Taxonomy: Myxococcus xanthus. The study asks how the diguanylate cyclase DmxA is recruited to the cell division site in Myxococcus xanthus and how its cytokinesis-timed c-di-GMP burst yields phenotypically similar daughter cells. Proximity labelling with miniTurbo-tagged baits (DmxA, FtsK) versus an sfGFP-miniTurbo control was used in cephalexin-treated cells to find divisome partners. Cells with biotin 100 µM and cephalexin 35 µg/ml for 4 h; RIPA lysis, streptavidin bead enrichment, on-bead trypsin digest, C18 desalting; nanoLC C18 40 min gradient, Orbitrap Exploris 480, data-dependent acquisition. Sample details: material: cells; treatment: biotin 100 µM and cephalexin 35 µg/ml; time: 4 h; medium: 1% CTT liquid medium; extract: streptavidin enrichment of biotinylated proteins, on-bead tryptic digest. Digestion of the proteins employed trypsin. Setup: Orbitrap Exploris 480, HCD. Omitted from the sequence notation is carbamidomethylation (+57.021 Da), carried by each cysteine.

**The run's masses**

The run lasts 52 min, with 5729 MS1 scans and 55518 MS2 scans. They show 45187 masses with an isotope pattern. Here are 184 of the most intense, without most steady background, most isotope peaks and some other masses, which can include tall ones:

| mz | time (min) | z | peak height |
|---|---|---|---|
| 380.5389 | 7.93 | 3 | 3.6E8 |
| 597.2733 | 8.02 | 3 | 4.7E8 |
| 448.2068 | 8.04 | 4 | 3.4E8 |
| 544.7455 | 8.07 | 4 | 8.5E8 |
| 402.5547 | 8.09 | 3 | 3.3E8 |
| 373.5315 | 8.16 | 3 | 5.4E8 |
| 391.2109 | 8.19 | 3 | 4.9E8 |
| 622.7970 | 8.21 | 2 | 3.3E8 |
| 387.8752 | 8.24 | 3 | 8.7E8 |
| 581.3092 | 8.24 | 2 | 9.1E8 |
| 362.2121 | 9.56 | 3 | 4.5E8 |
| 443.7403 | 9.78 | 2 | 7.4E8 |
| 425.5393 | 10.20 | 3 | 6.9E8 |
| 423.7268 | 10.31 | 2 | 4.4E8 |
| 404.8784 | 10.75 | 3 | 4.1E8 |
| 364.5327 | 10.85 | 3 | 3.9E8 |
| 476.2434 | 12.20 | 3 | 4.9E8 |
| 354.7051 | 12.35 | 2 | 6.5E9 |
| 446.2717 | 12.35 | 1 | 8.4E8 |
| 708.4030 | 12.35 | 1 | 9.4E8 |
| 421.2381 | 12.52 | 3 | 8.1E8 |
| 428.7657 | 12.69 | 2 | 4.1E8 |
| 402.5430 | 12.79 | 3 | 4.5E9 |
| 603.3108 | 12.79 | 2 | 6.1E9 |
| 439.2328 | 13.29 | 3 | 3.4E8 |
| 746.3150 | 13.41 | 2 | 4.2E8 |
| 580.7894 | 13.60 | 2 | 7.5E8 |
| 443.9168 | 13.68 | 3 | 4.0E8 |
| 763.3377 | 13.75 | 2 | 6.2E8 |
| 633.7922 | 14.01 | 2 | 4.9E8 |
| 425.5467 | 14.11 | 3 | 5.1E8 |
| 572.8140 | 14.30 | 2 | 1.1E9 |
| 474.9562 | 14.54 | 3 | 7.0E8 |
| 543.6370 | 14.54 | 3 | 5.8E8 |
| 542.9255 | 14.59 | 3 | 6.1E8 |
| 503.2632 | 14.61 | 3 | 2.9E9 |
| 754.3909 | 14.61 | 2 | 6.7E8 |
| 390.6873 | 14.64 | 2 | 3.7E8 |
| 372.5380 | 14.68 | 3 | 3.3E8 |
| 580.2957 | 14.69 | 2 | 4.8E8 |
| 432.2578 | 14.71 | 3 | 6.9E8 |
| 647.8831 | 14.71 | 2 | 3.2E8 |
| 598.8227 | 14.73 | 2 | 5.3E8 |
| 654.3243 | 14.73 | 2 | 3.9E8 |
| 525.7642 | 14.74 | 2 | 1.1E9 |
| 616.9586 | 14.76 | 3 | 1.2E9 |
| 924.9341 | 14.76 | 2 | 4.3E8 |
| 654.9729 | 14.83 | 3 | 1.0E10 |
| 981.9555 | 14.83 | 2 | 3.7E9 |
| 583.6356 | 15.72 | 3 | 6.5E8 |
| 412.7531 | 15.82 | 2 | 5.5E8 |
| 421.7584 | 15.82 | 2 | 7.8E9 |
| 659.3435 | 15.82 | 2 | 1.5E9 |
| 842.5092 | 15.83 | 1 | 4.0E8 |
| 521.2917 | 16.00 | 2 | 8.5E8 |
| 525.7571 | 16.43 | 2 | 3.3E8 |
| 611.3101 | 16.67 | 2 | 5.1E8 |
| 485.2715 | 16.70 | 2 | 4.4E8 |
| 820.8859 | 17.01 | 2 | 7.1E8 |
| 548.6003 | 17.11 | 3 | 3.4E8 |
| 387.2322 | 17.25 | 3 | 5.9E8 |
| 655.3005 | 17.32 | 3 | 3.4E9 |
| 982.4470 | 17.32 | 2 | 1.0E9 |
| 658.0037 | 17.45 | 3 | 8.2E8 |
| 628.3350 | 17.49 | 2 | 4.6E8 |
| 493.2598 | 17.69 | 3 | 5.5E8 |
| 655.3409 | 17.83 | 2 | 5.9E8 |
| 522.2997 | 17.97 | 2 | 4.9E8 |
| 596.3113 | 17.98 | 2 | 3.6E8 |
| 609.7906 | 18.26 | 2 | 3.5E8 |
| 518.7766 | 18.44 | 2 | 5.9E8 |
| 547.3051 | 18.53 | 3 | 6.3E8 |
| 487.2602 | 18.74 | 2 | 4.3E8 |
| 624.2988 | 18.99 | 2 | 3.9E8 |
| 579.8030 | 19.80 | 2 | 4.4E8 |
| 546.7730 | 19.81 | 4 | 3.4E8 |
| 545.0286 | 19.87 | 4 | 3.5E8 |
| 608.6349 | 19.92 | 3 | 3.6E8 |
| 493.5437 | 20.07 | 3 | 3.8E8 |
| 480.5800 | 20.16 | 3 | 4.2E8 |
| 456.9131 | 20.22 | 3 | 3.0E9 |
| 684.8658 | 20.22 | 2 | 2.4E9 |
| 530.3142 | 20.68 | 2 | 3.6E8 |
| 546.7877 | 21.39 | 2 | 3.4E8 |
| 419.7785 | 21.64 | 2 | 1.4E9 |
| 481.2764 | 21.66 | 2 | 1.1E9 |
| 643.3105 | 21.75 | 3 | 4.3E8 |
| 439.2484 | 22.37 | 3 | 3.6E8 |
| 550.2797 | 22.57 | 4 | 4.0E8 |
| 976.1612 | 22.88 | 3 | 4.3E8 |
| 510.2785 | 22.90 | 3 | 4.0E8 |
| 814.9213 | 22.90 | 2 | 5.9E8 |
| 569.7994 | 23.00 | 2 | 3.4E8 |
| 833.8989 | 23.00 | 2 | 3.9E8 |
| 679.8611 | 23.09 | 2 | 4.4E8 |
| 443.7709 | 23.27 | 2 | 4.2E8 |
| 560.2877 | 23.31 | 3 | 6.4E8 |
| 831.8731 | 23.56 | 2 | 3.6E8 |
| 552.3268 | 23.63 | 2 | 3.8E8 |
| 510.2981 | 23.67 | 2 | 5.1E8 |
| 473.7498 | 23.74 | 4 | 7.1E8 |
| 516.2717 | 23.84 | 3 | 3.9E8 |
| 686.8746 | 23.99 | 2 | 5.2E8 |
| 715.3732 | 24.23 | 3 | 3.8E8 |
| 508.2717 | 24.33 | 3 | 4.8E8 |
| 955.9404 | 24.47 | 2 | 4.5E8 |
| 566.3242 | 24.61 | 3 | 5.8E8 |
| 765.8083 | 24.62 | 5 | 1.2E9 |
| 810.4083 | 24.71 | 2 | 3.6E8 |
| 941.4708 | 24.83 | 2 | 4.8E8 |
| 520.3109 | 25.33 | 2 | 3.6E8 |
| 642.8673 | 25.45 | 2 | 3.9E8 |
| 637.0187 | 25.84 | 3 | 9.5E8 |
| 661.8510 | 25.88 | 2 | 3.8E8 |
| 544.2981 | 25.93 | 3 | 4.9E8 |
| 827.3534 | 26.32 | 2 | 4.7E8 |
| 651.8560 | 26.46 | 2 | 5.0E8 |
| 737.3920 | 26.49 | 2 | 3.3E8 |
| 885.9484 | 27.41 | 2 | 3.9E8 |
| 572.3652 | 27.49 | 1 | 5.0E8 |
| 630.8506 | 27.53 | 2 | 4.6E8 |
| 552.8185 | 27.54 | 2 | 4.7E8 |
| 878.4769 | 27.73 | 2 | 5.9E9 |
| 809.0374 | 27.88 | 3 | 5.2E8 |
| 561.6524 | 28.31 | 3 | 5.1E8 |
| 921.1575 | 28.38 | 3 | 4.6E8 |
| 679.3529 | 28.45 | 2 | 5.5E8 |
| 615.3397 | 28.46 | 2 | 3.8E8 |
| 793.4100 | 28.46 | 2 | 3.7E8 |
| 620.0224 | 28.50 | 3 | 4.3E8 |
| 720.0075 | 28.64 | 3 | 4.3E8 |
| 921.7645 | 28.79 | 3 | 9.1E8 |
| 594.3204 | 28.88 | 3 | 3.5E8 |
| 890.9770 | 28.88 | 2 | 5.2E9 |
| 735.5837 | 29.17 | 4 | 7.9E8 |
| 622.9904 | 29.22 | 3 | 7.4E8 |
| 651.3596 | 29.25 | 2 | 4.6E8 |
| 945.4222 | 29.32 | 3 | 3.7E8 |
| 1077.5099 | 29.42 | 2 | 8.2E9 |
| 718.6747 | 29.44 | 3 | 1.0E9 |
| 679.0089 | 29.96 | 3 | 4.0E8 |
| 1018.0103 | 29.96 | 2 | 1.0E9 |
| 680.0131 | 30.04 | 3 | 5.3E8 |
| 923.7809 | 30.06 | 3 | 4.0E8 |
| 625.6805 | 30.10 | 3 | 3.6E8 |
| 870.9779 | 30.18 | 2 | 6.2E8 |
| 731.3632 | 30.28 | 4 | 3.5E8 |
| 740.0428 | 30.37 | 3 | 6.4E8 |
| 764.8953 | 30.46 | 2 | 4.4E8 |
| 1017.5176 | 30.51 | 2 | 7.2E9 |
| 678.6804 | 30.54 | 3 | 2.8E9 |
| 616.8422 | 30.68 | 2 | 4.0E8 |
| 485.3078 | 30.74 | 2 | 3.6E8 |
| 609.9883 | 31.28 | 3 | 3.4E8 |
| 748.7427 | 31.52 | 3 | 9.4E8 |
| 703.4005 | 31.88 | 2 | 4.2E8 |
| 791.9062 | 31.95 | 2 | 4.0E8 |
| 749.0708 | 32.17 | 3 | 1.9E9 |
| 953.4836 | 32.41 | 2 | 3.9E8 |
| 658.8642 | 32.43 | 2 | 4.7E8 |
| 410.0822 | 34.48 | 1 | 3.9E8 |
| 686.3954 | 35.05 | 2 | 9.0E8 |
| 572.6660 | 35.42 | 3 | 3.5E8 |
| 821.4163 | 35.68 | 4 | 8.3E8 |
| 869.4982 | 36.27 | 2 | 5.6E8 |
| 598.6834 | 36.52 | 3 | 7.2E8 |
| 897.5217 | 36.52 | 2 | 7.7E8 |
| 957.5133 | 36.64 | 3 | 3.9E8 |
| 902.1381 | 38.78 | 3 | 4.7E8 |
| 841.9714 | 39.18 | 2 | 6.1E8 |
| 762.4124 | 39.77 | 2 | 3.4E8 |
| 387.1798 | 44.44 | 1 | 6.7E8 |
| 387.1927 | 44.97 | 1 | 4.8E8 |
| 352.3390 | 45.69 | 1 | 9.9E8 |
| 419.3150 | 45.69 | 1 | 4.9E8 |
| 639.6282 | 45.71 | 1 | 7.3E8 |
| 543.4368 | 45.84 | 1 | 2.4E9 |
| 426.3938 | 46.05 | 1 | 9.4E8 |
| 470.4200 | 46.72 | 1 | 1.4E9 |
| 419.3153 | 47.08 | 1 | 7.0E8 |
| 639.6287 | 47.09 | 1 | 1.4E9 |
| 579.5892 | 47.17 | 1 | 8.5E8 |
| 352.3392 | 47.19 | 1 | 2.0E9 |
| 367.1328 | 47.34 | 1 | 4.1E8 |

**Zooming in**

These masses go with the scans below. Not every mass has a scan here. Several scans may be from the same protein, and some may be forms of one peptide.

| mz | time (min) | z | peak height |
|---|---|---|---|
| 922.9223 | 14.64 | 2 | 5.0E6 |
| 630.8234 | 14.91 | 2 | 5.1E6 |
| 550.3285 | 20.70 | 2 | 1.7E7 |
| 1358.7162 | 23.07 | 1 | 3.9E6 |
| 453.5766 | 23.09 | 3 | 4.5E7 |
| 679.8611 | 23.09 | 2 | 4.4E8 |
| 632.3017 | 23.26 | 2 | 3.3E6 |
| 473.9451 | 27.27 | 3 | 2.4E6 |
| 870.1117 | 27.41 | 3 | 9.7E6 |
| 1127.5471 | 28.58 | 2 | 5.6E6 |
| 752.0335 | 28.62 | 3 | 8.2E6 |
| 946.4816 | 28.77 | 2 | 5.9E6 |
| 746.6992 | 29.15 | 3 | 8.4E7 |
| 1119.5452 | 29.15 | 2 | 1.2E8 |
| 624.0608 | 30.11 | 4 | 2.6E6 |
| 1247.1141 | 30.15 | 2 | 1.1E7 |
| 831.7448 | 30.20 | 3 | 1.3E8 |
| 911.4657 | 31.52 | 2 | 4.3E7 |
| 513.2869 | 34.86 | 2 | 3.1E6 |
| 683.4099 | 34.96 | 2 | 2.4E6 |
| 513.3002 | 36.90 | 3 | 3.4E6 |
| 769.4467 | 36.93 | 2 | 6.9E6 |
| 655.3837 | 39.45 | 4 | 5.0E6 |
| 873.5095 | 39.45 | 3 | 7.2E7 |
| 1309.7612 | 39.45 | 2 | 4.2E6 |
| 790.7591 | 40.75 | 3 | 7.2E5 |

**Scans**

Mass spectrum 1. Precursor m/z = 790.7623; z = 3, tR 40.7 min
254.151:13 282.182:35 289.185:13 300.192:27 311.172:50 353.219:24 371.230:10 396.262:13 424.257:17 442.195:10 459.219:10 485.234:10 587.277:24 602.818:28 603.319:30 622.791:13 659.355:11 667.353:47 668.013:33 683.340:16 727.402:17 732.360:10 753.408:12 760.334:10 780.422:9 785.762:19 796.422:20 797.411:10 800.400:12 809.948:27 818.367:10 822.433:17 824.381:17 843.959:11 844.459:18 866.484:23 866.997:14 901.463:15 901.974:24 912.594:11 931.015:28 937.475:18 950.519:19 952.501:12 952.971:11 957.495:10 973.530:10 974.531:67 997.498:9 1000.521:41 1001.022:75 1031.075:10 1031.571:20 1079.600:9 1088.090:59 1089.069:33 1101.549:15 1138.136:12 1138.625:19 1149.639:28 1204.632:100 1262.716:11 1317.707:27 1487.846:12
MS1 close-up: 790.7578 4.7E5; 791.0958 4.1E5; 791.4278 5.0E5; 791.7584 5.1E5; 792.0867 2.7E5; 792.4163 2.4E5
Rank 1: VVTAPTN[+0.9840]GAAGIIPAVLHYYWR
Match probability: 90%
Protein: L-serine dehydratase (HNV28_11860, A0A7Y4IGV1)
Marked peaks: 282.182 [b_3-H2O]; 300.192 [b_3]; 353.219 [b_4-H2O]; 371.230 [b_4]; 442.195 [internal PTN[+0.9840]GA]; 602.818 [y_9²⁺]; 603.319 [y_9²⁺ iso1]; 659.355 [y_10²⁺]; 824.381 [y_5]; 843.959 [y_15²⁺]; 844.459 [y_15²⁺ iso1]; 901.463 [y_16²⁺]; 937.475 [y_6]; 1000.521 [y_18²⁺]; 1001.022 [y_18²⁺ iso1]; 1204.632 [y_9]; 1317.707 [y_10]

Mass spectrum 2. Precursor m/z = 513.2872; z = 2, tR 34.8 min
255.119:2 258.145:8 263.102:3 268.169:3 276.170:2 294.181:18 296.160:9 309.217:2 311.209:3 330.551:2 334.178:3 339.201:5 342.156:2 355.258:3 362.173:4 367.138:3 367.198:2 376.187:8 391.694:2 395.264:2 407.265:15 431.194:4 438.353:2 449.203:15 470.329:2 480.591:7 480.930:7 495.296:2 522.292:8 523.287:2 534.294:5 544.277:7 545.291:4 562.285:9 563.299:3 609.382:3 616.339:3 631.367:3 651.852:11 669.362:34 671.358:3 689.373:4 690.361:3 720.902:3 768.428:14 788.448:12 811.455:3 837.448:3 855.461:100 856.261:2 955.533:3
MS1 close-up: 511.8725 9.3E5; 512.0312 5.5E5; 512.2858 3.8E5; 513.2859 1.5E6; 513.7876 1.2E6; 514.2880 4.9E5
Rank 1: AVSVFDLFK
Match probability: 99%
Protein: L-serine dehydratase (HNV28_11860, A0A7Y4IGV1)
Marked peaks: 258.145 [b_3]; 263.102 [internal FD]; 276.170 [y_2-H2O]; 294.181 [y_2]; 334.178 [internal SVF]; 339.201 [b_4-H2O]; 362.173 [internal VFD]; 376.187 [internal FDL]; 407.265 [y_3]; 449.203 [internal SVFD]; 522.292 [y_4]; 669.362 [y_5]; 768.428 [y_6]; 837.448 [y_7-H2O]; 855.461 [y_7]

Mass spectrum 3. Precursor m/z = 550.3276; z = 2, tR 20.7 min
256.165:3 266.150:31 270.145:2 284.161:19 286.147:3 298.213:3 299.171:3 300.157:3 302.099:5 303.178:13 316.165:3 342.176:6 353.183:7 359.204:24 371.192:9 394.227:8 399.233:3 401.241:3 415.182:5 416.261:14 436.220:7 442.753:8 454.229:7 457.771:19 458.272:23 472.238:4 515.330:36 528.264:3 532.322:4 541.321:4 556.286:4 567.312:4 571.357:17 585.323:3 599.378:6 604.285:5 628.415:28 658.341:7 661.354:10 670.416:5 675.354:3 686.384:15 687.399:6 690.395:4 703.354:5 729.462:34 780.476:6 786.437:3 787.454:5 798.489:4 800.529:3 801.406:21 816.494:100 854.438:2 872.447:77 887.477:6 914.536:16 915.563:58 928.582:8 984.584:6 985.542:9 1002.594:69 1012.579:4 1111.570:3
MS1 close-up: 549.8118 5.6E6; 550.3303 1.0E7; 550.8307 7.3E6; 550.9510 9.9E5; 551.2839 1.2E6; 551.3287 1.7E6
Rank 1: PSVSTIVIGAR
Match probability: 99%
Protein: Oxidoreductase, aldo/keto reductase family (MXAN_7043, Q1CWR7)
Marked peaks: 256.165 [a_3]; 266.150 [b_3-H2O]; 284.161 [b_3]; 303.178 [y_3]; 353.183 [b_4-H2O]; 371.192 [b_4]; 399.233 [y_4-NH3]; 401.241 [internal VSTI]; 416.261 [y_4]; 454.229 [b_5-H2O]; 472.238 [b_5]; 515.330 [y_5]; 541.321 [precursor-H2O²⁺]; 567.312 [b_6-H2O]; 585.323 [b_6]; 628.415 [y_6]; 729.462 [y_7]; 798.489 [y_8-H2O]; 816.494 [y_8]; 915.563 [y_9]; 984.584 [y_10-H2O]; 1002.594 [y_10]

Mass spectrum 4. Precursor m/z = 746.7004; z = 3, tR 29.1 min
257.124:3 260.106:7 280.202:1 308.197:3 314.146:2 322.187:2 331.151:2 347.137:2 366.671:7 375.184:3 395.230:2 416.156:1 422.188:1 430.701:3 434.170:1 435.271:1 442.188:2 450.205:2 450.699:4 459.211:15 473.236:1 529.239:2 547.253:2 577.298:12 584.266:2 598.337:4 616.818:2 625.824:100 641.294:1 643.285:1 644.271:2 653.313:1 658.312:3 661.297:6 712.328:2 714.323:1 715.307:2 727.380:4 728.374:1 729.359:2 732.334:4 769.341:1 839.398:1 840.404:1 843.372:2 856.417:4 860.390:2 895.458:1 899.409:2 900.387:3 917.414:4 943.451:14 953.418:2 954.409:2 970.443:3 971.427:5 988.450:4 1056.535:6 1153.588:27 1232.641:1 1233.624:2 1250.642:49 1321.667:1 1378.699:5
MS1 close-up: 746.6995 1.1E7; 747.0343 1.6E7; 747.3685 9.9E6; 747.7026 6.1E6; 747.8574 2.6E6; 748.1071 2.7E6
Rank 1: MQSSLNAQGAPPLSEEYLFR
Match probability: 99%
Protein: Oxidoreductase, aldo/keto reductase family (MXAN_7043, Q1CWR7)
Marked peaks: 257.124 [internal AQG]; 260.106 [b_2]; 308.197 [internal PPL]; 314.146 [internal NAQ]; 322.187 [y_2]; 347.137 [b_3]; 395.230 [internal PPLS]; 416.156 [b_4-H2O]; 434.170 [b_4]; 435.271 [y_3]; 459.211 [internal LSEE]; 529.239 [b_5-H2O]; 547.253 [b_5]; 577.298 [y_9²⁺]; 598.337 [y_4]; 616.818 [y_10-H2O²⁺]; 625.824 [y_10²⁺]; 643.285 [b_6-H2O]; 644.271 [b_6-NH3]; 653.313 [internal PPLSEE]; 661.297 [b_6]; 714.323 [b_7-H2O]; 715.307 [b_7-NH3]; 727.380 [y_5]; 732.334 [b_7]; 839.398 [y_6-NH3]; 840.404 [y_6-NH3 iso1]; 843.372 [b_8-NH3]; 856.417 [y_6]; 860.390 [b_8]; 899.409 [b_9-H2O]; 900.387 [b_9-NH3]; 917.414 [b_9]; 943.451 [y_7]; 970.443 [b_10-H2O]; 971.427 [b_10-NH3]; 988.450 [b_10]; 1056.535 [y_8]; 1153.588 [y_9]; 1232.641 [y_10-H2O]; 1233.624 [y_10-NH3]; 1250.642 [y_10]; 1321.667 [y_11]; 1378.699 [y_12]

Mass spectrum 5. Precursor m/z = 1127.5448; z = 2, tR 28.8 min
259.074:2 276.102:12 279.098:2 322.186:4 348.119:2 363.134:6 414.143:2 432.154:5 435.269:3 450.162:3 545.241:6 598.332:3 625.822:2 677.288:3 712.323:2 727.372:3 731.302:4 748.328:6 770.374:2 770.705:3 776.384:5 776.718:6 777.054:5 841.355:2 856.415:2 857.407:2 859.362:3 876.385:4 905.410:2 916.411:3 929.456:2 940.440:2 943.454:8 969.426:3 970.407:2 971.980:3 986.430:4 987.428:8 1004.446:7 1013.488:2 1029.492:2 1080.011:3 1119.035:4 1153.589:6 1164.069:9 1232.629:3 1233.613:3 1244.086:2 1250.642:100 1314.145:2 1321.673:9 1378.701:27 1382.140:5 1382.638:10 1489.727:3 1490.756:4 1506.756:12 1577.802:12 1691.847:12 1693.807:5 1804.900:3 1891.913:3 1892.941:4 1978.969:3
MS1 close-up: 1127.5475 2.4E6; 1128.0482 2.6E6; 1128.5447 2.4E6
Relative to scan 4, this peptide measures about 16.00 Da heavier. The peaks in common include that scan's y_5, y_6, y_7, y_9, y_10, y_10²⁺, y_11 and y_12. Moved by the same mass: that scan's b_2 to 276.102, b_3 to 363.134, b_4 to 450.162, b_6 to 677.288, b_7 to 748.328.
Rank 1: M[+15.9949]QSSLNAQGAPPLSEEYLFR
Match probability: 99%
Protein: Oxidoreductase, aldo/keto reductase family (MXAN_7043, Q1CWR7)
Marked peaks: 259.074 [b_2-NH3]; 276.102 [b_2]; 322.186 [y_2]; 363.134 [b_3]; 432.154 [b_4-H2O]; 435.269 [y_3]; 450.162 [b_4]; 545.241 [b_5-H2O]; 598.332 [y_4]; 625.822 [y_10²⁺]; 677.288 [b_6]; 727.372 [y_5]; 731.302 [b_7-NH3]; 748.328 [b_7]; 856.415 [y_6]; 859.362 [b_8-NH3]; 876.385 [b_8]; 940.440 [b_10-CH4SO]; 943.454 [y_7]; 986.430 [b_10-H2O]; 987.428 [b_10-NH3]; 1004.446 [b_10]; 1119.035 [precursor-NH3²⁺]; 1153.589 [y_9]; 1232.629 [y_10-H2O]; 1233.613 [y_10-NH3]; 1250.642 [y_10]; 1321.673 [y_11]; 1378.701 [y_12]; 1489.727 [y_13-NH3]; 1506.756 [y_13]; 1577.802 [y_14]; 1691.847 [y_15]; 1804.900 [y_16]; 1978.969 [y_18]

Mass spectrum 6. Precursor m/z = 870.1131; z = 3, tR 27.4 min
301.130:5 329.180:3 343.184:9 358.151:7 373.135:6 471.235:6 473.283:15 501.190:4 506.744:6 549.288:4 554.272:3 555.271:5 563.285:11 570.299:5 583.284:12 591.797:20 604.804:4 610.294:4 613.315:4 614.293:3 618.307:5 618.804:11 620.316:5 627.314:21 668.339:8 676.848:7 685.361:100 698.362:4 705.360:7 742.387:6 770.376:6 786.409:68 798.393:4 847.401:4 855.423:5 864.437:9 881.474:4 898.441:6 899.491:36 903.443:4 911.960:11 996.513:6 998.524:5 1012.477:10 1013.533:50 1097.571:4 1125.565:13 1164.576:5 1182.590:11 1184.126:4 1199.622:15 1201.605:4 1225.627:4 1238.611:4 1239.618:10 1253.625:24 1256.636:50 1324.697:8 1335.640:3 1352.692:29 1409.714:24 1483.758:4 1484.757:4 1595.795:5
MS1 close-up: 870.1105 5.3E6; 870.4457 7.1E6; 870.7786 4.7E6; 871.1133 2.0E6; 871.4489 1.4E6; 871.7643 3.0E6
Rank 1: NEEQLRQNLGAVGWNLTPDQVAR
Match probability: 99%
Protein: Oxidoreductase, aldo/keto reductase family (MXAN_7043, Q1CWR7)
Marked peaks: 301.130 [internal WN]; 329.180 [internal NLT]; 343.184 [y_6²⁺]; 358.151 [internal GWN]; 373.135 [b_3]; 471.235 [internal GWNL]; 473.283 [y_4]; 501.190 [b_4]; 506.744 [b_8²⁺]; 563.285 [b_9²⁺]; 570.299 [y_5-H2O]; 583.284 [b_10-NH3²⁺]; 591.797 [b_10²⁺]; 618.307 [b_11-H2O²⁺]; 618.804 [b_11-NH3²⁺]; 620.316 [y_11-NH3²⁺]; 627.314 [b_11²⁺]; 668.339 [y_6-NH3]; 676.848 [b_12²⁺]; 685.361 [y_6]; 705.360 [b_13²⁺]; 742.387 [y_14²⁺]; 770.376 [b_6]; 786.409 [y_7]; 798.393 [b_14²⁺]; 855.423 [b_15²⁺]; 864.437 [precursor-NH3³⁺]; 881.474 [y_8-H2O]; 898.441 [b_7]; 899.491 [y_8]; 903.443 [b_16-NH3²⁺]; 911.960 [b_16²⁺]; 996.513 [y_9-NH3]; 1012.477 [b_8]; 1013.533 [y_9]; 1097.571 [a_9]; 1125.565 [b_9]; 1164.576 [b_10-H2O]; 1182.590 [b_10]; 1199.622 [y_10]; 1225.627 [a_11]; 1239.618 [y_11-NH3]; 1253.625 [b_11]; 1256.636 [y_11]; 1324.697 [a_12]; 1352.692 [b_12]; 1409.714 [b_13]; 1483.758 [y_14]; 1484.757 [y_14 iso1]; 1595.795 [b_14]

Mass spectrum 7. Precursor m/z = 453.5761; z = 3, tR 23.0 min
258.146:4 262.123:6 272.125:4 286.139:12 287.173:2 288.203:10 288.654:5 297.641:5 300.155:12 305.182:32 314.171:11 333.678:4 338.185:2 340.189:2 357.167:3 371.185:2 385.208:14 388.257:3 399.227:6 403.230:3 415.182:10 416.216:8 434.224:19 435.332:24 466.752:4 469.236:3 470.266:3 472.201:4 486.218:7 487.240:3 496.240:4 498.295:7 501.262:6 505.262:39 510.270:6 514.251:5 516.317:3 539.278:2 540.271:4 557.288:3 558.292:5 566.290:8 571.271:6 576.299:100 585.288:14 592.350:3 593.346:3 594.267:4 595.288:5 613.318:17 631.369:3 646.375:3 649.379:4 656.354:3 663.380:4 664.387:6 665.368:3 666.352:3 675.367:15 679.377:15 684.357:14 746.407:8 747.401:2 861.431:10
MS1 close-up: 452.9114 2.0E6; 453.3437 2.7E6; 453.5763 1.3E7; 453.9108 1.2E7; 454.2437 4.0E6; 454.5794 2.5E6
Rank 1: VVDALDAVAAETGK
Match probability: 99%
Protein: Oxidoreductase, aldo/keto reductase family (MXAN_7043, Q1CWR7)
Marked peaks: 272.125 [internal AAE]; 286.139 [internal VDA]; 287.173 [y_3-H2O]; 288.654 [y_6²⁺]; 300.155 [internal DAL]; 305.182 [y_3]; 314.171 [b_3]; 338.185 [y_7²⁺]; 385.208 [b_4]; 399.227 [internal VDAL]; 415.182 [internal DALD]; 416.216 [y_4-H2O]; 434.224 [y_4]; 498.295 [b_5]; 505.262 [y_5]; 558.292 [y_6-H2O]; 576.299 [y_6]; 613.318 [b_6]; 666.352 [b_7-H2O]; 675.367 [y_7]; 684.357 [b_7]; 746.407 [y_8]; 861.431 [y_9]

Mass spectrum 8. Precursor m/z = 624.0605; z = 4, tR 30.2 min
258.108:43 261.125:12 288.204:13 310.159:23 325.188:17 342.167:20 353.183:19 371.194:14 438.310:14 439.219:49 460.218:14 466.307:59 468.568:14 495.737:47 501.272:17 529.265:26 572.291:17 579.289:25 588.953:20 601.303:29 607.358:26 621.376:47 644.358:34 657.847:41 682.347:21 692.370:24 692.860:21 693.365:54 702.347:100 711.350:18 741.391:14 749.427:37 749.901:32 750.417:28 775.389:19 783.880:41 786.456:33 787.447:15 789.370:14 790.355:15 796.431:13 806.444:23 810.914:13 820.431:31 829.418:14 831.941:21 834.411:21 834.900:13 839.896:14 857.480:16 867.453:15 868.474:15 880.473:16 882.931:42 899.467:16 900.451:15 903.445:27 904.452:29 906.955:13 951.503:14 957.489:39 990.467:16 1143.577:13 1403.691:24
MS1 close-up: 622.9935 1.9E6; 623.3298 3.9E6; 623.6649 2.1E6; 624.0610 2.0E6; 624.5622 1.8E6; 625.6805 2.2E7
Rank 1: LDAASAVTPTYPYWHQLGFAER
Match probability: 99%
Protein: Oxidoreductase, aldo/keto reductase family (MXAN_7043, Q1CWR7)
Marked peaks: 258.108 [internal DAA]; 353.183 [b_4-H2O]; 371.194 [b_4]; 468.568 [y_11³⁺]; 501.272 [a_6]; 529.265 [b_6]; 572.291 [y_9²⁺]; 579.289 [y_5]; 588.953 [y_14³⁺]; 692.370 [y_6]; 702.347 [y_11²⁺]; 783.880 [y_12²⁺]; 820.431 [y_7]; 834.411 [y_13²⁺]; 882.931 [y_14²⁺]; 957.489 [y_8]; 1143.577 [y_9]; 1403.691 [y_11]

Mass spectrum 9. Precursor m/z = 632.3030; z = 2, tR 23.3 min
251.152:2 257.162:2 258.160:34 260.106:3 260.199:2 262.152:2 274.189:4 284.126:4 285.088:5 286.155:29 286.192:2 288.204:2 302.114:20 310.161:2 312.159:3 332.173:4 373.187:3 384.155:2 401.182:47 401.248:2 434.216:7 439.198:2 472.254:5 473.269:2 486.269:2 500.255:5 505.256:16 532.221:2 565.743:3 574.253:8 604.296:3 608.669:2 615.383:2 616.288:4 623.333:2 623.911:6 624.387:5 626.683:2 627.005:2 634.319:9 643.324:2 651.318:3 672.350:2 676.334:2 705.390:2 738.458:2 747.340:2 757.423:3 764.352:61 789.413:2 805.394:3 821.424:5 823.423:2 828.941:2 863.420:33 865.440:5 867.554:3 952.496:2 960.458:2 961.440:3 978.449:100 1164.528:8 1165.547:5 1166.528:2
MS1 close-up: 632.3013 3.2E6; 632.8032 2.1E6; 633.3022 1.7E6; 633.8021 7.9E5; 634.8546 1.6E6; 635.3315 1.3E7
Rank 1: VWDVMQACVR
Match probability: 99%
Protein: L-serine dehydratase (HNV28_11860, A0A7Y4IGV1)
Marked peaks: 257.162 [y_2-NH3]; 258.160 [a_2]; 260.106 [internal MQ]; 274.189 [y_2]; 286.155 [b_2]; 302.114 [internal WD]; 373.187 [a_3]; 401.182 [b_3]; 434.216 [y_3]; 472.254 [a_4]; 500.255 [b_4]; 505.256 [y_4]; 532.221 [internal WDVM]; 574.253 [y_9-NH3²⁺]; 616.288 [y_5-NH3]; 764.352 [y_6]; 863.420 [y_7]; 978.449 [y_8]; 1164.528 [y_9]

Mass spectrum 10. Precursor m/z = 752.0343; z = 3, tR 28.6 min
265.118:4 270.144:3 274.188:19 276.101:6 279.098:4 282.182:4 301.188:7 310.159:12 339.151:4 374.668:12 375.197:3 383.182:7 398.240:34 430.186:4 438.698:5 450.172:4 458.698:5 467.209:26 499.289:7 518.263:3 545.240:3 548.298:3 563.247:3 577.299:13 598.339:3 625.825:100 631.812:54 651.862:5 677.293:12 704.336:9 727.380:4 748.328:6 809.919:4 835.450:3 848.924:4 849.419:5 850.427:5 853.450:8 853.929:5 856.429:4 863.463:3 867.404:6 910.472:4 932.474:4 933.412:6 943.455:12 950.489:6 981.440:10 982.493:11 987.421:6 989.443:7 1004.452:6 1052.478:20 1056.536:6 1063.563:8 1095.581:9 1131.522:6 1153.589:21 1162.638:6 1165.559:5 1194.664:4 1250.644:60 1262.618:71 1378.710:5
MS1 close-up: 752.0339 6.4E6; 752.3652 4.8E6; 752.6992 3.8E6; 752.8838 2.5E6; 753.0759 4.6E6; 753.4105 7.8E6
The same neutral mass as scan 5, at another charge and at about the same time. Recurring here: that scan's y_4, y_5, y_6, y_7, y_9, y_10, y_10²⁺ and y_12.
Rank 1: M[+15.9949]QSSLNAQGAPPLSEEYLFR
Match probability: 99%
Protein: Oxidoreductase, aldo/keto reductase family (MXAN_7043, Q1CWR7)
Marked peaks: 276.101 [b_2]; 450.172 [b_4]; 545.240 [b_5-H2O]; 563.247 [b_5]; 577.299 [y_9²⁺]; 598.339 [y_4]; 625.825 [y_10²⁺]; 677.293 [b_6]; 727.380 [y_5]; 748.328 [b_7]; 856.429 [y_6]; 933.412 [b_9]; 943.455 [y_7]; 987.421 [b_10-NH3]; 1004.452 [b_10]; 1056.536 [y_8]; 1153.589 [y_9]; 1250.644 [y_10]; 1378.710 [y_12]

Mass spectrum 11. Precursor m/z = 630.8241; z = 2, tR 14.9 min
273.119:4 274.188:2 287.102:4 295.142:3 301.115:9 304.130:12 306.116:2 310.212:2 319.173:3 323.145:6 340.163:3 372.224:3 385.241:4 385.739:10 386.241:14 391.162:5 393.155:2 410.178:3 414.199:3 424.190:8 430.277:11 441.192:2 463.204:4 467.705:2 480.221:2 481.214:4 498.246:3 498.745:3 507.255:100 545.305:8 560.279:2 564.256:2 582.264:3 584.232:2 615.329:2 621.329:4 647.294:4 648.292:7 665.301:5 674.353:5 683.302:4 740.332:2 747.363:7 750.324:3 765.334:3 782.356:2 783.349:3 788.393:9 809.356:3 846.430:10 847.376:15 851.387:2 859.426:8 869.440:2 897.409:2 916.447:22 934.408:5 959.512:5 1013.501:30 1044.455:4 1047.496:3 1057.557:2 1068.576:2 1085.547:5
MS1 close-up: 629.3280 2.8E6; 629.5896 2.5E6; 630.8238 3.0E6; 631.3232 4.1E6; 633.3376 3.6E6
Rank 1: FVPGANEDGVVR selected as M+1
Match probability: 99%
Protein: L-serine dehydratase (HNV28_11860, A0A7Y4IGV1)
Marked peaks: 274.188 [y_2]; 340.163 [internal PGAN]; 430.277 [y_4]; 498.246 [y_10-H2O²⁺]; 498.745 [y_10-NH3²⁺]; 507.255 [y_10²⁺]; 545.305 [y_5]; 584.232 [internal PGANED]; 674.353 [y_6]; 788.393 [y_7]; 859.426 [y_8]; 916.447 [y_9]; 1013.501 [y_10]

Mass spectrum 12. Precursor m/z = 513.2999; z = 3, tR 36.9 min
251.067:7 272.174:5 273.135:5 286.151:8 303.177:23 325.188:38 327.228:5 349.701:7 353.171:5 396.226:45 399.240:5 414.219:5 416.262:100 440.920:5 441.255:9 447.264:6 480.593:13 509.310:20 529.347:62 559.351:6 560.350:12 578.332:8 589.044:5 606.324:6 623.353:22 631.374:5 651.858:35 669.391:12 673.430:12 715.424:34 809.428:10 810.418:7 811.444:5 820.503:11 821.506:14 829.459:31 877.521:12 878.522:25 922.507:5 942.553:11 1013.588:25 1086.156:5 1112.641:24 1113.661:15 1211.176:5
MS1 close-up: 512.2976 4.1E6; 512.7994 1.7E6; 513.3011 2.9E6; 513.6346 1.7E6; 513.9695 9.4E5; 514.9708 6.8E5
Rank 1: TVPQVAINWLLQR
Match probability: 99%
Protein: Oxidoreductase, aldo/keto reductase family (MXAN_7043, Q1CWR7)
Marked peaks: 286.151 [y_2-NH3]; 303.177 [y_2]; 325.188 [internal VPQ]; 349.701 [y_5-NH3²⁺]; 396.226 [internal PQVA]; 399.240 [y_3-NH3]; 416.262 [y_3]; 509.310 [internal PQVAI]; 529.347 [y_4]; 578.332 [b_6-H2O]; 623.353 [internal PQVAIN]; 669.391 [y_11²⁺]; 715.424 [y_5]; 829.459 [y_6]; 942.553 [y_7]; 1013.588 [y_8]; 1112.641 [y_9]

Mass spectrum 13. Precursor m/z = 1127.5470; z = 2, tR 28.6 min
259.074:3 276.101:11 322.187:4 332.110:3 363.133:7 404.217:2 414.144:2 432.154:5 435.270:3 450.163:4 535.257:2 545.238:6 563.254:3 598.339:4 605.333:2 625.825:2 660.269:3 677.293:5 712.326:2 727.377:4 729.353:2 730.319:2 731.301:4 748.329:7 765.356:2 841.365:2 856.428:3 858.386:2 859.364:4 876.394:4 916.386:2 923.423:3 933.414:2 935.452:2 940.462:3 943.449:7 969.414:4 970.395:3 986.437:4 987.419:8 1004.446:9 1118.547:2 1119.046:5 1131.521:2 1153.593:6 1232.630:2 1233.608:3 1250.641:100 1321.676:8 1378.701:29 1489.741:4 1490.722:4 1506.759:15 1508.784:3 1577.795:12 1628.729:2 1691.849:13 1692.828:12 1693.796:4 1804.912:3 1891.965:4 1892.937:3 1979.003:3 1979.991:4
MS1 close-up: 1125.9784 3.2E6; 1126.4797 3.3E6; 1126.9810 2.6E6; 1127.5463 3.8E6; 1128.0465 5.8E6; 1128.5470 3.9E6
The same neutral mass as scan 10, at another charge and at about the same time. Recurring here: scan 10's y_4, y_5, y_6, y_7, y_9, y_10, y_10²⁺ and y_12.
Rank 1: M[+15.9949]QSSLNAQGAPPLSEEYLFR
Match probability: 99%
Protein: Oxidoreductase, aldo/keto reductase family (MXAN_7043, Q1CWR7)
Marked peaks: 259.074 [b_2-NH3]; 276.101 [b_2]; 322.187 [y_2]; 363.133 [b_3]; 432.154 [b_4-H2O]; 435.270 [y_3]; 450.163 [b_4]; 535.257 [a_5]; 545.238 [b_5-H2O]; 563.254 [b_5]; 598.339 [y_4]; 625.825 [y_10²⁺]; 660.269 [b_6-NH3]; 677.293 [b_6]; 727.377 [y_5]; 730.319 [b_7-H2O]; 731.301 [b_7-NH3]; 748.329 [b_7]; 856.428 [y_6]; 858.386 [b_8-H2O]; 859.364 [b_8-NH3]; 876.394 [b_8]; 916.386 [b_9-NH3]; 933.414 [b_9]; 943.449 [y_7]; 986.437 [b_10-H2O]; 987.419 [b_10-NH3]; 1004.446 [b_10]; 1118.547 [precursor-H2O²⁺]; 1119.046 [precursor-NH3²⁺]; 1153.593 [y_9]; 1232.630 [y_10-H2O]; 1233.608 [y_10-NH3]; 1250.641 [y_10]; 1321.676 [y_11]; 1378.701 [y_12]; 1489.741 [y_13-NH3]; 1506.759 [y_13]; 1577.795 [y_14]; 1691.849 [y_15]; 1804.912 [y_16]; 1891.965 [y_17]; 1979.003 [y_18]; 1979.991 [y_18 iso1]

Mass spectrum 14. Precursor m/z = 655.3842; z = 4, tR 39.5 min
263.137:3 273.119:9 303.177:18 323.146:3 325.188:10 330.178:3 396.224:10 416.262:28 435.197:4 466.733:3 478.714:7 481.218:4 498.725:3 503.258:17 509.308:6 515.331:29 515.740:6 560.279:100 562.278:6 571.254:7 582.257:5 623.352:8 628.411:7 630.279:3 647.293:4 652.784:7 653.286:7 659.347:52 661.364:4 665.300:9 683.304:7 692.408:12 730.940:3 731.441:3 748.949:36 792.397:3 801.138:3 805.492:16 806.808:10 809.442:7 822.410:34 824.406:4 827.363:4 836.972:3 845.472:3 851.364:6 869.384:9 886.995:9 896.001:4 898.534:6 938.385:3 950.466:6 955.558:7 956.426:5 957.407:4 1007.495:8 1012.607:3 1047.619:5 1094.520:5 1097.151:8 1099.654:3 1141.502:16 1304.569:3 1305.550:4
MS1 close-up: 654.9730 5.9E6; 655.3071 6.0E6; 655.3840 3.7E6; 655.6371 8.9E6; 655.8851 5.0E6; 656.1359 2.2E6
Compared with scan 3, the neutral mass is about 1518.87 Da heavier. Shared peaks include that scan's y_3, y_4, y_5 and y_6.
Rank 1: TVPQVAINWLLQRPSVSTIVIGAR
Match probability: 99%
Protein: Oxidoreductase, aldo/keto reductase family (MXAN_7043, Q1CWR7)
Marked peaks: 303.177 [y_3]; 325.188 [internal VPQ]; 396.224 [internal PQVA]; 416.262 [y_4]; 509.308 [internal PQVAI]; 515.331 [y_5]; 623.352 [internal PQVAIN]; 628.411 [y_6]; 692.408 [y_13²⁺]; 748.949 [y_14²⁺]; 805.492 [y_15²⁺]; 806.808 [y_22³⁺]; 898.534 [y_16²⁺]; 955.558 [y_17²⁺]; 1047.619 [y_19²⁺]; 1097.151 [y_20²⁺]; 1099.654 [y_11]
Probable second peptide in the scan: NAHSATTWSGQYVGGAEAR (3+), giving 323.146 [b_3]; 481.218 [b_5]; 503.258 [y_5]; 560.279 [y_6]; 659.347 [y_7]; 822.410 [y_8]; 950.466 [y_9]; 956.426 [b_9]; 1007.495 [y_10]; 1094.520 [y_11]; 1141.502 [b_11]; 1304.569 [b_12]

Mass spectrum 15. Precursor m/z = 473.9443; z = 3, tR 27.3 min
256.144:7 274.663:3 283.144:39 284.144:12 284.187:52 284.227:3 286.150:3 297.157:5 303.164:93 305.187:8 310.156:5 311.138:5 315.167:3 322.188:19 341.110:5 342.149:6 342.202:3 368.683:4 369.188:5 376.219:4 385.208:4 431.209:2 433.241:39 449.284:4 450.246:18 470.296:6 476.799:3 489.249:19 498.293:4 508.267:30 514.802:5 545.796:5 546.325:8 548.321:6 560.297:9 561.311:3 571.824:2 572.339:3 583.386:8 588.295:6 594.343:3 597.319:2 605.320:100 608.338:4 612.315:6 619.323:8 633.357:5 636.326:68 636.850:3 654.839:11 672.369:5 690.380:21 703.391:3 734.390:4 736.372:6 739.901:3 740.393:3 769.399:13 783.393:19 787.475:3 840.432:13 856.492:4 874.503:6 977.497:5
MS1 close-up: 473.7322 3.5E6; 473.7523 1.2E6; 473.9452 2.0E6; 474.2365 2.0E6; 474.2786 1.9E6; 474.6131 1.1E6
Rank 1: LKVELFGSLGATGK
Match probability: 90%
Protein: L-serine dehydratase (HNV28_11860, A0A7Y4IGV1)
Marked peaks: 376.219 [y_4]; 433.241 [y_5]; 470.296 [b_4]; 546.325 [y_6]; 583.386 [b_5]; 633.357 [y_7]; 672.369 [y_8-H2O]; 690.380 [y_8]; 787.475 [b_7]; 856.492 [b_8-H2O]; 874.503 [b_8]

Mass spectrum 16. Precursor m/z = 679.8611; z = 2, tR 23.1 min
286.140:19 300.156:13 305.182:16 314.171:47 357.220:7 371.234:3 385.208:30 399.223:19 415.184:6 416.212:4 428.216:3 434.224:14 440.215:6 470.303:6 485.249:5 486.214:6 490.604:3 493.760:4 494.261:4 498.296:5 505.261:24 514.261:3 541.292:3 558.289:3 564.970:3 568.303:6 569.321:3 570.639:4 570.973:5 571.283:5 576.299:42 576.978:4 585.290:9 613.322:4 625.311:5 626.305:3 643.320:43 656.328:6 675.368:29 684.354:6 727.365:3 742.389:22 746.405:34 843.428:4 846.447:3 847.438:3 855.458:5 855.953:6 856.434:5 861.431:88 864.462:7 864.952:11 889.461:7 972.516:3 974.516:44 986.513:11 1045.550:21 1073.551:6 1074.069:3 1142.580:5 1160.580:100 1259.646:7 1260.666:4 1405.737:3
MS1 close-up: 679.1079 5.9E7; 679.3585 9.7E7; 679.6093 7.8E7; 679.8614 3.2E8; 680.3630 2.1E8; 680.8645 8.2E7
The same neutral mass as scan 7, at another charge and at about the same time. Shared peaks include scan 7's b_7, y_3, y_4, y_5, y_6, y_7, y_8 and y_9.
Rank 1: VVDALDAVAAETGK
Match probability: 99%
Protein: Oxidoreductase, aldo/keto reductase family (MXAN_7043, Q1CWR7)
Marked peaks: 286.140 [internal VDA]; 300.156 [internal DAL]; 305.182 [y_3]; 314.171 [b_3]; 385.208 [b_4]; 399.223 [internal VDAL]; 415.184 [internal DALD]; 416.212 [y_4-H2O]; 434.224 [y_4]; 498.296 [b_5]; 505.261 [y_5]; 558.289 [y_6-H2O]; 576.299 [y_6]; 613.322 [b_6]; 675.368 [y_7]; 684.354 [b_7]; 746.405 [y_8]; 843.428 [y_9-H2O]; 861.431 [y_9]; 974.516 [y_10]; 1045.550 [y_11]; 1160.580 [y_12]; 1259.646 [y_13]

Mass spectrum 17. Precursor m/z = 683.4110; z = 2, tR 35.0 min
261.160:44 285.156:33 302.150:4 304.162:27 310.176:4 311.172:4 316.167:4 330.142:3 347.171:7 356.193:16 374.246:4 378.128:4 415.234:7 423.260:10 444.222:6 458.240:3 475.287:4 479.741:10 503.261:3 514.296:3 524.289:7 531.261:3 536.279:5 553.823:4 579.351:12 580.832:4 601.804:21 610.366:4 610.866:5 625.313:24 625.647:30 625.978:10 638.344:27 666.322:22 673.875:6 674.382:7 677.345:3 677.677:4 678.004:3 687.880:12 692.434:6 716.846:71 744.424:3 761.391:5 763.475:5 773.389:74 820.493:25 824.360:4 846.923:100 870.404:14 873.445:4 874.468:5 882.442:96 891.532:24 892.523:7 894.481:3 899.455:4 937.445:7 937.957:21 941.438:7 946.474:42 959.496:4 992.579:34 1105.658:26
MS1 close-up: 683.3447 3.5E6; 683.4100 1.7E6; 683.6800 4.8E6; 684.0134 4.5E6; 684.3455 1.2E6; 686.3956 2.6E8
Rank 1: FLLTAGAIGVLYK
Match probability: 99%
Protein: L-serine dehydratase (HNV28_11860, A0A7Y4IGV1)
Marked peaks: 261.160 [b_2]; 310.176 [y_2]; 374.246 [b_3]; 423.260 [y_3]; 579.351 [y_5]; 674.382 [b_7]; 692.434 [y_6]; 763.475 [y_7]; 820.493 [y_8]; 891.532 [y_9]; 992.579 [y_10]; 1105.658 [y_11]

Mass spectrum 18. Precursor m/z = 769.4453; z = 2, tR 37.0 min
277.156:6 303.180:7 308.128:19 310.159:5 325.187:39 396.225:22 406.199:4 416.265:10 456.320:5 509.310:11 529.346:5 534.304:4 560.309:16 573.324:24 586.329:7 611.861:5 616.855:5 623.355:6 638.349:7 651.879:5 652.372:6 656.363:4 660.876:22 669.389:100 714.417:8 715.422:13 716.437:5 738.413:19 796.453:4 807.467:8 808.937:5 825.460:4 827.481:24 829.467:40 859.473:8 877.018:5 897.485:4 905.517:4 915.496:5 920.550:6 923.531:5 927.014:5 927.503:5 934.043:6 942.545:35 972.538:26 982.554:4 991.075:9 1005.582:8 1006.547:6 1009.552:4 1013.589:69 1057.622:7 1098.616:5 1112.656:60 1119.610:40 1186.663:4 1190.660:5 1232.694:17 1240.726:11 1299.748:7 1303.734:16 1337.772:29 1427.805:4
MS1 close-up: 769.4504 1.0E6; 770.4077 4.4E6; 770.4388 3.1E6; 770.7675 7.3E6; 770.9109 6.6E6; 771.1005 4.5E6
Same neutral mass as scan 12, in a different charge state and at about the same time. The peaks in common include scan 12's y_3, y_4, y_5, y_6, y_7, y_8, y_9 and y_11²⁺.
Rank 1: TVPQVAINWLLQR
Match probability: 99%
Protein: Oxidoreductase, aldo/keto reductase family (MXAN_7043, Q1CWR7)
Marked peaks: 303.180 [y_2]; 325.187 [internal VPQ]; 396.225 [internal PQVA]; 416.265 [y_3]; 509.310 [internal PQVAI]; 529.346 [y_4]; 623.355 [internal PQVAIN]; 660.876 [y_11-NH3²⁺]; 669.389 [y_11²⁺]; 715.422 [y_5]; 829.467 [y_6]; 942.545 [y_7]; 1009.552 [b_9]; 1013.589 [y_8]; 1112.656 [y_9]; 1240.726 [y_10]; 1337.772 [y_11]

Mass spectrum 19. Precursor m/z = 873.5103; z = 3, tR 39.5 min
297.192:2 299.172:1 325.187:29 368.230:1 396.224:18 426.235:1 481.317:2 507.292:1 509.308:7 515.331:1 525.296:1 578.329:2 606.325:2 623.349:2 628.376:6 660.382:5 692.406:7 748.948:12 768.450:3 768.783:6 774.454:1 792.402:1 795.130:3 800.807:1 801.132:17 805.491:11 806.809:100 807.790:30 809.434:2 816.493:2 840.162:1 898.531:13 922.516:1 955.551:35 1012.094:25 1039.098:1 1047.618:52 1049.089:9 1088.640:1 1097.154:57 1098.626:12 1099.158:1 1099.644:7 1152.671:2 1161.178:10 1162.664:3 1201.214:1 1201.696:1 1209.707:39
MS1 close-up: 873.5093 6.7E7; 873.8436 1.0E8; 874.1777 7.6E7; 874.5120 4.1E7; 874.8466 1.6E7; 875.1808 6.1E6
The same neutral mass as scan 14, in a different charge state and at about the same time. The peaks in common include scan 14's y_13²⁺, y_14²⁺, y_15²⁺, y_16²⁺, y_17²⁺, y_19²⁺, y_20²⁺ and y_22³⁺.
Rank 1: TVPQVAINWLLQRPSVSTIVIGAR
Match probability: 99%
Protein: Oxidoreductase, aldo/keto reductase family (MXAN_7043, Q1CWR7)
Marked peaks: 299.172 [internal QVA]; 325.187 [internal VPQ]; 396.224 [internal PQVA]; 426.235 [b_4]; 507.292 [b_5-H2O]; 509.308 [internal PQVAI]; 515.331 [y_5]; 578.329 [b_6-H2O]; 623.349 [internal PQVAIN]; 628.376 [y_12²⁺]; 692.406 [y_13²⁺]; 748.948 [y_14²⁺]; 774.454 [y_21³⁺]; 805.491 [y_15²⁺]; 806.809 [y_22³⁺]; 816.493 [y_8]; 898.531 [y_16²⁺]; 955.551 [y_17²⁺]; 1012.094 [y_18²⁺]; 1039.098 [y_19-NH3²⁺]; 1047.618 [y_19²⁺]; 1088.640 [y_20-NH3²⁺]; 1097.154 [y_20²⁺]; 1099.644 [y_11]; 1152.671 [y_21-NH3²⁺]; 1161.178 [y_21²⁺]; 1209.707 [y_22²⁺]

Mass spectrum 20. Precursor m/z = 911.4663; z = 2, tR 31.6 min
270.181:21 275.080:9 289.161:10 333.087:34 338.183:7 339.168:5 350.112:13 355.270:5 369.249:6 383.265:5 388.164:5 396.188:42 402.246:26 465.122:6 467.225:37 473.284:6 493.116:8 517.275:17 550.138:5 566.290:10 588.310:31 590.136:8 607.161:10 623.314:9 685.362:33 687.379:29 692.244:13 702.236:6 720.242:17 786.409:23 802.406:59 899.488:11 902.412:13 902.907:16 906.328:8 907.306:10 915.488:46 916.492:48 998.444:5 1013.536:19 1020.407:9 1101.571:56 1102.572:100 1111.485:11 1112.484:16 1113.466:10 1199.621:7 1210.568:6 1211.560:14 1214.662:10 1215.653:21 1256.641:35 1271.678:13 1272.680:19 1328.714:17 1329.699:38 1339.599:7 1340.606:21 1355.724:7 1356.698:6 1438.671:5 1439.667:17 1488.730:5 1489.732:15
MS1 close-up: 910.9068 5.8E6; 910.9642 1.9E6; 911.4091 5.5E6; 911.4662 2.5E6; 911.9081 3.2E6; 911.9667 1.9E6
Relative to scan 6, the neutral mass is about 786.40 Da lighter. Recurring here: scan 6's y_4, y_6, y_7, y_8, y_9, y_10 and y_11. Shifted by that mass: scan 6's b_9 to 339.168 (b_3 here), b_10 to 396.188 (b_4 here), b_11 to 467.225 (b_5 here), b_12 to 566.290 (b_6 here), b_13 to 623.314 (b_7 here).
Rank 1: [-17.0265]-QNLGAVGWNLTPDQVAR
Match probability: 99%
Protein: Oxidoreductase, aldo/keto reductase family (MXAN_7043, Q1CWR7)
Marked peaks: 339.168 [b_3]; 396.188 [b_4]; 467.225 [b_5]; 473.284 [y_4]; 566.290 [b_6]; 588.310 [y_5]; 623.314 [b_7]; 685.362 [y_6]; 786.409 [y_7]; 899.488 [y_8]; 1013.536 [y_9]; 1199.621 [y_10]; 1256.641 [y_11]
Probable second peptide in the scan: CGDCGGLWIDVADLNR (2+), giving 289.161 [y_2]; 333.087 [b_3]; 402.246 [y_3]; 493.116 [b_4]; 517.275 [y_4]; 550.138 [b_5]; 607.161 [b_6]; 687.379 [y_6]; 720.242 [b_7]; 802.406 [y_7]; 906.328 [b_8]; 915.488 [y_8]; 1101.571 [y_9]; 1271.678 [y_11]; 1488.730 [y_13]

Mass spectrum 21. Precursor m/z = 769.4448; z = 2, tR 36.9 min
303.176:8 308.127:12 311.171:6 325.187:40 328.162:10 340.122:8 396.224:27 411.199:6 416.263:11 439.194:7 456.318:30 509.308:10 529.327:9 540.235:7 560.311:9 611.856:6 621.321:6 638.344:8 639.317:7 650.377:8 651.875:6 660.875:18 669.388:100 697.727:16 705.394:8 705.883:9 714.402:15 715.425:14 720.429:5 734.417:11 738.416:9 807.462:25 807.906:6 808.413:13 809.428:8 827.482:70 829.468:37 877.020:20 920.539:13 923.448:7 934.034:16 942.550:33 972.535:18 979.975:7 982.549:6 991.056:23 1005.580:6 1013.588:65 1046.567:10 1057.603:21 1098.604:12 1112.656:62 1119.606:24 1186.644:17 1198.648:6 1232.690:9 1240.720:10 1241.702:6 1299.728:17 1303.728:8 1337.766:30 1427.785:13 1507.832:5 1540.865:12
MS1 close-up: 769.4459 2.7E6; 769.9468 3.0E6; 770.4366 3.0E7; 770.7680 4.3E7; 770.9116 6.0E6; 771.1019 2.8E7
The same precursor as scan 18 and at about the same time. The peaks in common include that scan's y_5, y_6, y_7, y_8, y_9, y_10, y_11 and y_11²⁺.
Rank 1: TVPQVAINWLLQR
Match probability: 99%
Protein: Oxidoreductase, aldo/keto reductase family (MXAN_7043, Q1CWR7)
Marked peaks: 303.176 [y_2]; 325.187 [internal VPQ]; 396.224 [internal PQVA]; 416.263 [y_3]; 509.308 [internal PQVAI]; 660.875 [y_11-NH3²⁺]; 669.388 [y_11²⁺]; 715.425 [y_5]; 829.468 [y_6]; 942.550 [y_7]; 1013.588 [y_8]; 1112.656 [y_9]; 1240.720 [y_10]; 1337.766 [y_11]

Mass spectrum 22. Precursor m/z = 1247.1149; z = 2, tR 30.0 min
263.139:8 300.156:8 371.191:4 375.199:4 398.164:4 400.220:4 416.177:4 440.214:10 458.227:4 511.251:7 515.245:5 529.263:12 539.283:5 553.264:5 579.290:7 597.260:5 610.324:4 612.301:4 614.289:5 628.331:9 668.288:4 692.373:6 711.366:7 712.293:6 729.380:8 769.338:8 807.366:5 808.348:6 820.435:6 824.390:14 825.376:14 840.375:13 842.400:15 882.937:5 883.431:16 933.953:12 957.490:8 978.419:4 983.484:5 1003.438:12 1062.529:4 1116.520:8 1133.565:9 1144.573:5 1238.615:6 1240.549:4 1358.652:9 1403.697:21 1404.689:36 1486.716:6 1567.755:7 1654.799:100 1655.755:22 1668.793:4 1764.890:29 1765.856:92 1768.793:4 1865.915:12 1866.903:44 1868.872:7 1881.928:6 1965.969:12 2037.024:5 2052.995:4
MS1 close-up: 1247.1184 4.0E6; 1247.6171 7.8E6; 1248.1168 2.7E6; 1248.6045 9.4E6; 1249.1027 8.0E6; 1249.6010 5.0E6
Same neutral mass as scan 8, in a different charge state and at about the same time. Recurring here: that scan's b_4, b_6, y_5, y_6, y_7, y_8, y_11 and y_14²⁺.
Rank 1: LDAASAVTPTYPYWHQLGFAER
Match probability: 99%
Protein: Oxidoreductase, aldo/keto reductase family (MXAN_7043, Q1CWR7)
Marked peaks: 300.156 [b_3]; 371.191 [b_4]; 375.199 [y_3]; 440.214 [b_5-H2O]; 458.227 [b_5]; 511.251 [b_6-H2O]; 529.263 [b_6]; 579.290 [y_5]; 610.324 [b_7-H2O]; 628.331 [b_7]; 692.373 [y_6]; 711.366 [b_8-H2O]; 729.380 [b_8]; 820.435 [y_7]; 882.937 [y_14²⁺]; 957.490 [y_8]; 1238.615 [precursor-NH3²⁺]; 1403.697 [y_11]; 1404.689 [y_11 iso1]; 1865.915 [y_15]

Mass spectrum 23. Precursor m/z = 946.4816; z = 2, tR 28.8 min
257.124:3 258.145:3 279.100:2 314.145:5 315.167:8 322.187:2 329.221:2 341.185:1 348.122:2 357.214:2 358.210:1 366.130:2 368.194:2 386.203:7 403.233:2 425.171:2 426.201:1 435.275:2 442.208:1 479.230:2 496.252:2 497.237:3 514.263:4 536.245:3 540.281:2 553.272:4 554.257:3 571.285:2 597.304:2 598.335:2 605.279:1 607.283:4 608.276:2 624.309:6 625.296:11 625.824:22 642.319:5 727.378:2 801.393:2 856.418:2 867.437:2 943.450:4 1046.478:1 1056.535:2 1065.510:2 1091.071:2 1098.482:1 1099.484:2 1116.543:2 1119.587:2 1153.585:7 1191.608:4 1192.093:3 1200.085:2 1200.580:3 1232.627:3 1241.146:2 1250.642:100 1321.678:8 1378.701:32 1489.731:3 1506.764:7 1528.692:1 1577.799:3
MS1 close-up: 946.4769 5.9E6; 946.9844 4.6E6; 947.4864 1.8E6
Compared with scan 4, the neutral mass is about 346.13 Da lighter. Shared peaks include scan 4's y_6, y_7, y_8, y_9, y_10, y_10²⁺, y_11 and y_12. Shifted by that mass: that scan's b_6 to 315.167 (b_3 here), b_7 to 386.203 (b_4 here), b_8 to 514.263 (b_5 here), b_9 to 571.285 (b_6 here), b_10 to 642.319 (b_7 here).
Rank 1: SLNAQGAPPLSEEYLFR
Match probability: 99%
Protein: Oxidoreductase, aldo/keto reductase family (MXAN_7043, Q1CWR7)
Marked peaks: 257.124 [internal AQG]; 314.145 [internal NAQ]; 315.167 [b_3]; 322.187 [y_2]; 358.210 [a_4]; 368.194 [b_4-H2O]; 386.203 [b_4]; 435.275 [y_3]; 496.252 [b_5-H2O]; 497.237 [b_5-NH3]; 514.263 [b_5]; 553.272 [b_6-H2O]; 554.257 [b_6-NH3]; 571.285 [b_6]; 598.335 [y_4]; 624.309 [b_7-H2O]; 625.296 [b_7-NH3]; 625.824 [y_10²⁺]; 642.319 [b_7]; 727.378 [y_5]; 856.418 [y_6]; 943.450 [y_7]; 1056.535 [y_8]; 1153.585 [y_9]; 1232.627 [y_10-H2O]; 1250.642 [y_10]; 1321.678 [y_11]; 1378.701 [y_12]; 1489.731 [y_13-NH3]; 1506.764 [y_13]; 1577.799 [y_14]

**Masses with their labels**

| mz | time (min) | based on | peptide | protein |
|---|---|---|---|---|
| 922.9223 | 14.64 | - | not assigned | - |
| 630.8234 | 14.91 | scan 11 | FVPGANEDGVVR selected as M+1 | L-serine dehydratase (A0A7Y4IGV1) |
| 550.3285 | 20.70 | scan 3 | PSVSTIVIGAR | Oxidoreductase, aldo/keto reductase family (Q1CWR7) |
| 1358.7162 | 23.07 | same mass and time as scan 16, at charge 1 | VVDALDAVAAETGK | Oxidoreductase, aldo/keto reductase family (Q1CWR7) |
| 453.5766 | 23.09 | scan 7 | VVDALDAVAAETGK | Oxidoreductase, aldo/keto reductase family (Q1CWR7) |
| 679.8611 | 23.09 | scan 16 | VVDALDAVAAETGK | Oxidoreductase, aldo/keto reductase family (Q1CWR7) |
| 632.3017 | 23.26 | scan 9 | VWDVMQACVR | L-serine dehydratase (A0A7Y4IGV1) |
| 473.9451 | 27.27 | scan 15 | LKVELFGSLGATGK | L-serine dehydratase (A0A7Y4IGV1) |
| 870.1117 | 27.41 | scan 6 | NEEQLRQNLGAVGWNLTPDQVAR | Oxidoreductase, aldo/keto reductase family (Q1CWR7) |
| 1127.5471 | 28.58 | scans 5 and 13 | M[+15.9949]QSSLNAQGAPPLSEEYLFR | Oxidoreductase, aldo/keto reductase family (Q1CWR7) |
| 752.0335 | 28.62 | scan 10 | M[+15.9949]QSSLNAQGAPPLSEEYLFR | Oxidoreductase, aldo/keto reductase family (Q1CWR7) |
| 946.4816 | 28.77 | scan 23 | SLNAQGAPPLSEEYLFR | Oxidoreductase, aldo/keto reductase family (Q1CWR7) |
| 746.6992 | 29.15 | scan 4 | MQSSLNAQGAPPLSEEYLFR | Oxidoreductase, aldo/keto reductase family (Q1CWR7) |
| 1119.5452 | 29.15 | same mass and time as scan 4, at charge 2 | MQSSLNAQGAPPLSEEYLFR | Oxidoreductase, aldo/keto reductase family (Q1CWR7) |
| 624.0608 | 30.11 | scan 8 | LDAASAVTPTYPYWHQLGFAER | Oxidoreductase, aldo/keto reductase family (Q1CWR7) |
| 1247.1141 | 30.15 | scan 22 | LDAASAVTPTYPYWHQLGFAER | Oxidoreductase, aldo/keto reductase family (Q1CWR7) |
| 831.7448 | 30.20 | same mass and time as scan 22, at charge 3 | LDAASAVTPTYPYWHQLGFAER | Oxidoreductase, aldo/keto reductase family (Q1CWR7) |
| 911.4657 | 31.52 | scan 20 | [-17.0265]-QNLGAVGWNLTPDQVAR | Oxidoreductase, aldo/keto reductase family (Q1CWR7) |
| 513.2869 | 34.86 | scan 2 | AVSVFDLFK | L-serine dehydratase (A0A7Y4IGV1) |
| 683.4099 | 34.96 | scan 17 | FLLTAGAIGVLYK | L-serine dehydratase (A0A7Y4IGV1) |
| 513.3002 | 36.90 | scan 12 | TVPQVAINWLLQR | Oxidoreductase, aldo/keto reductase family (Q1CWR7) |
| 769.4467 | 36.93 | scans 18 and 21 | TVPQVAINWLLQR | Oxidoreductase, aldo/keto reductase family (Q1CWR7) |
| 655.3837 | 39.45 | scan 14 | TVPQVAINWLLQRPSVSTIVIGAR | Oxidoreductase, aldo/keto reductase family (Q1CWR7) |
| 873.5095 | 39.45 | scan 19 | TVPQVAINWLLQRPSVSTIVIGAR | Oxidoreductase, aldo/keto reductase family (Q1CWR7) |
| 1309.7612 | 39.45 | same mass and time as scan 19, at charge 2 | TVPQVAINWLLQRPSVSTIVIGAR | Oxidoreductase, aldo/keto reductase family (Q1CWR7) |
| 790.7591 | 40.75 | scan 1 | VVTAPTN[+0.9840]GAAGIIPAVLHYYWR | L-serine dehydratase (A0A7Y4IGV1) |

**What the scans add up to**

- Scans 1, 2, 9, 11, 15 and 17: 6 peptides of L-serine dehydratase (HNV28_11860, A0A7Y4IGV1). These scans cover residues 2-10, 46-59, 218-227 and 288-334 of its 471 residues.
- Scans 3, 4, 5, 6, 7, 8, 10, 12, 13, 14, 16, 18, 19, 20, 21, 22 and 23: 9 peptides of Oxidoreductase, aldo/keto reductase family (MXAN_7043, Q1CWR7). These scans cover residues 238-340 of its 348 residues.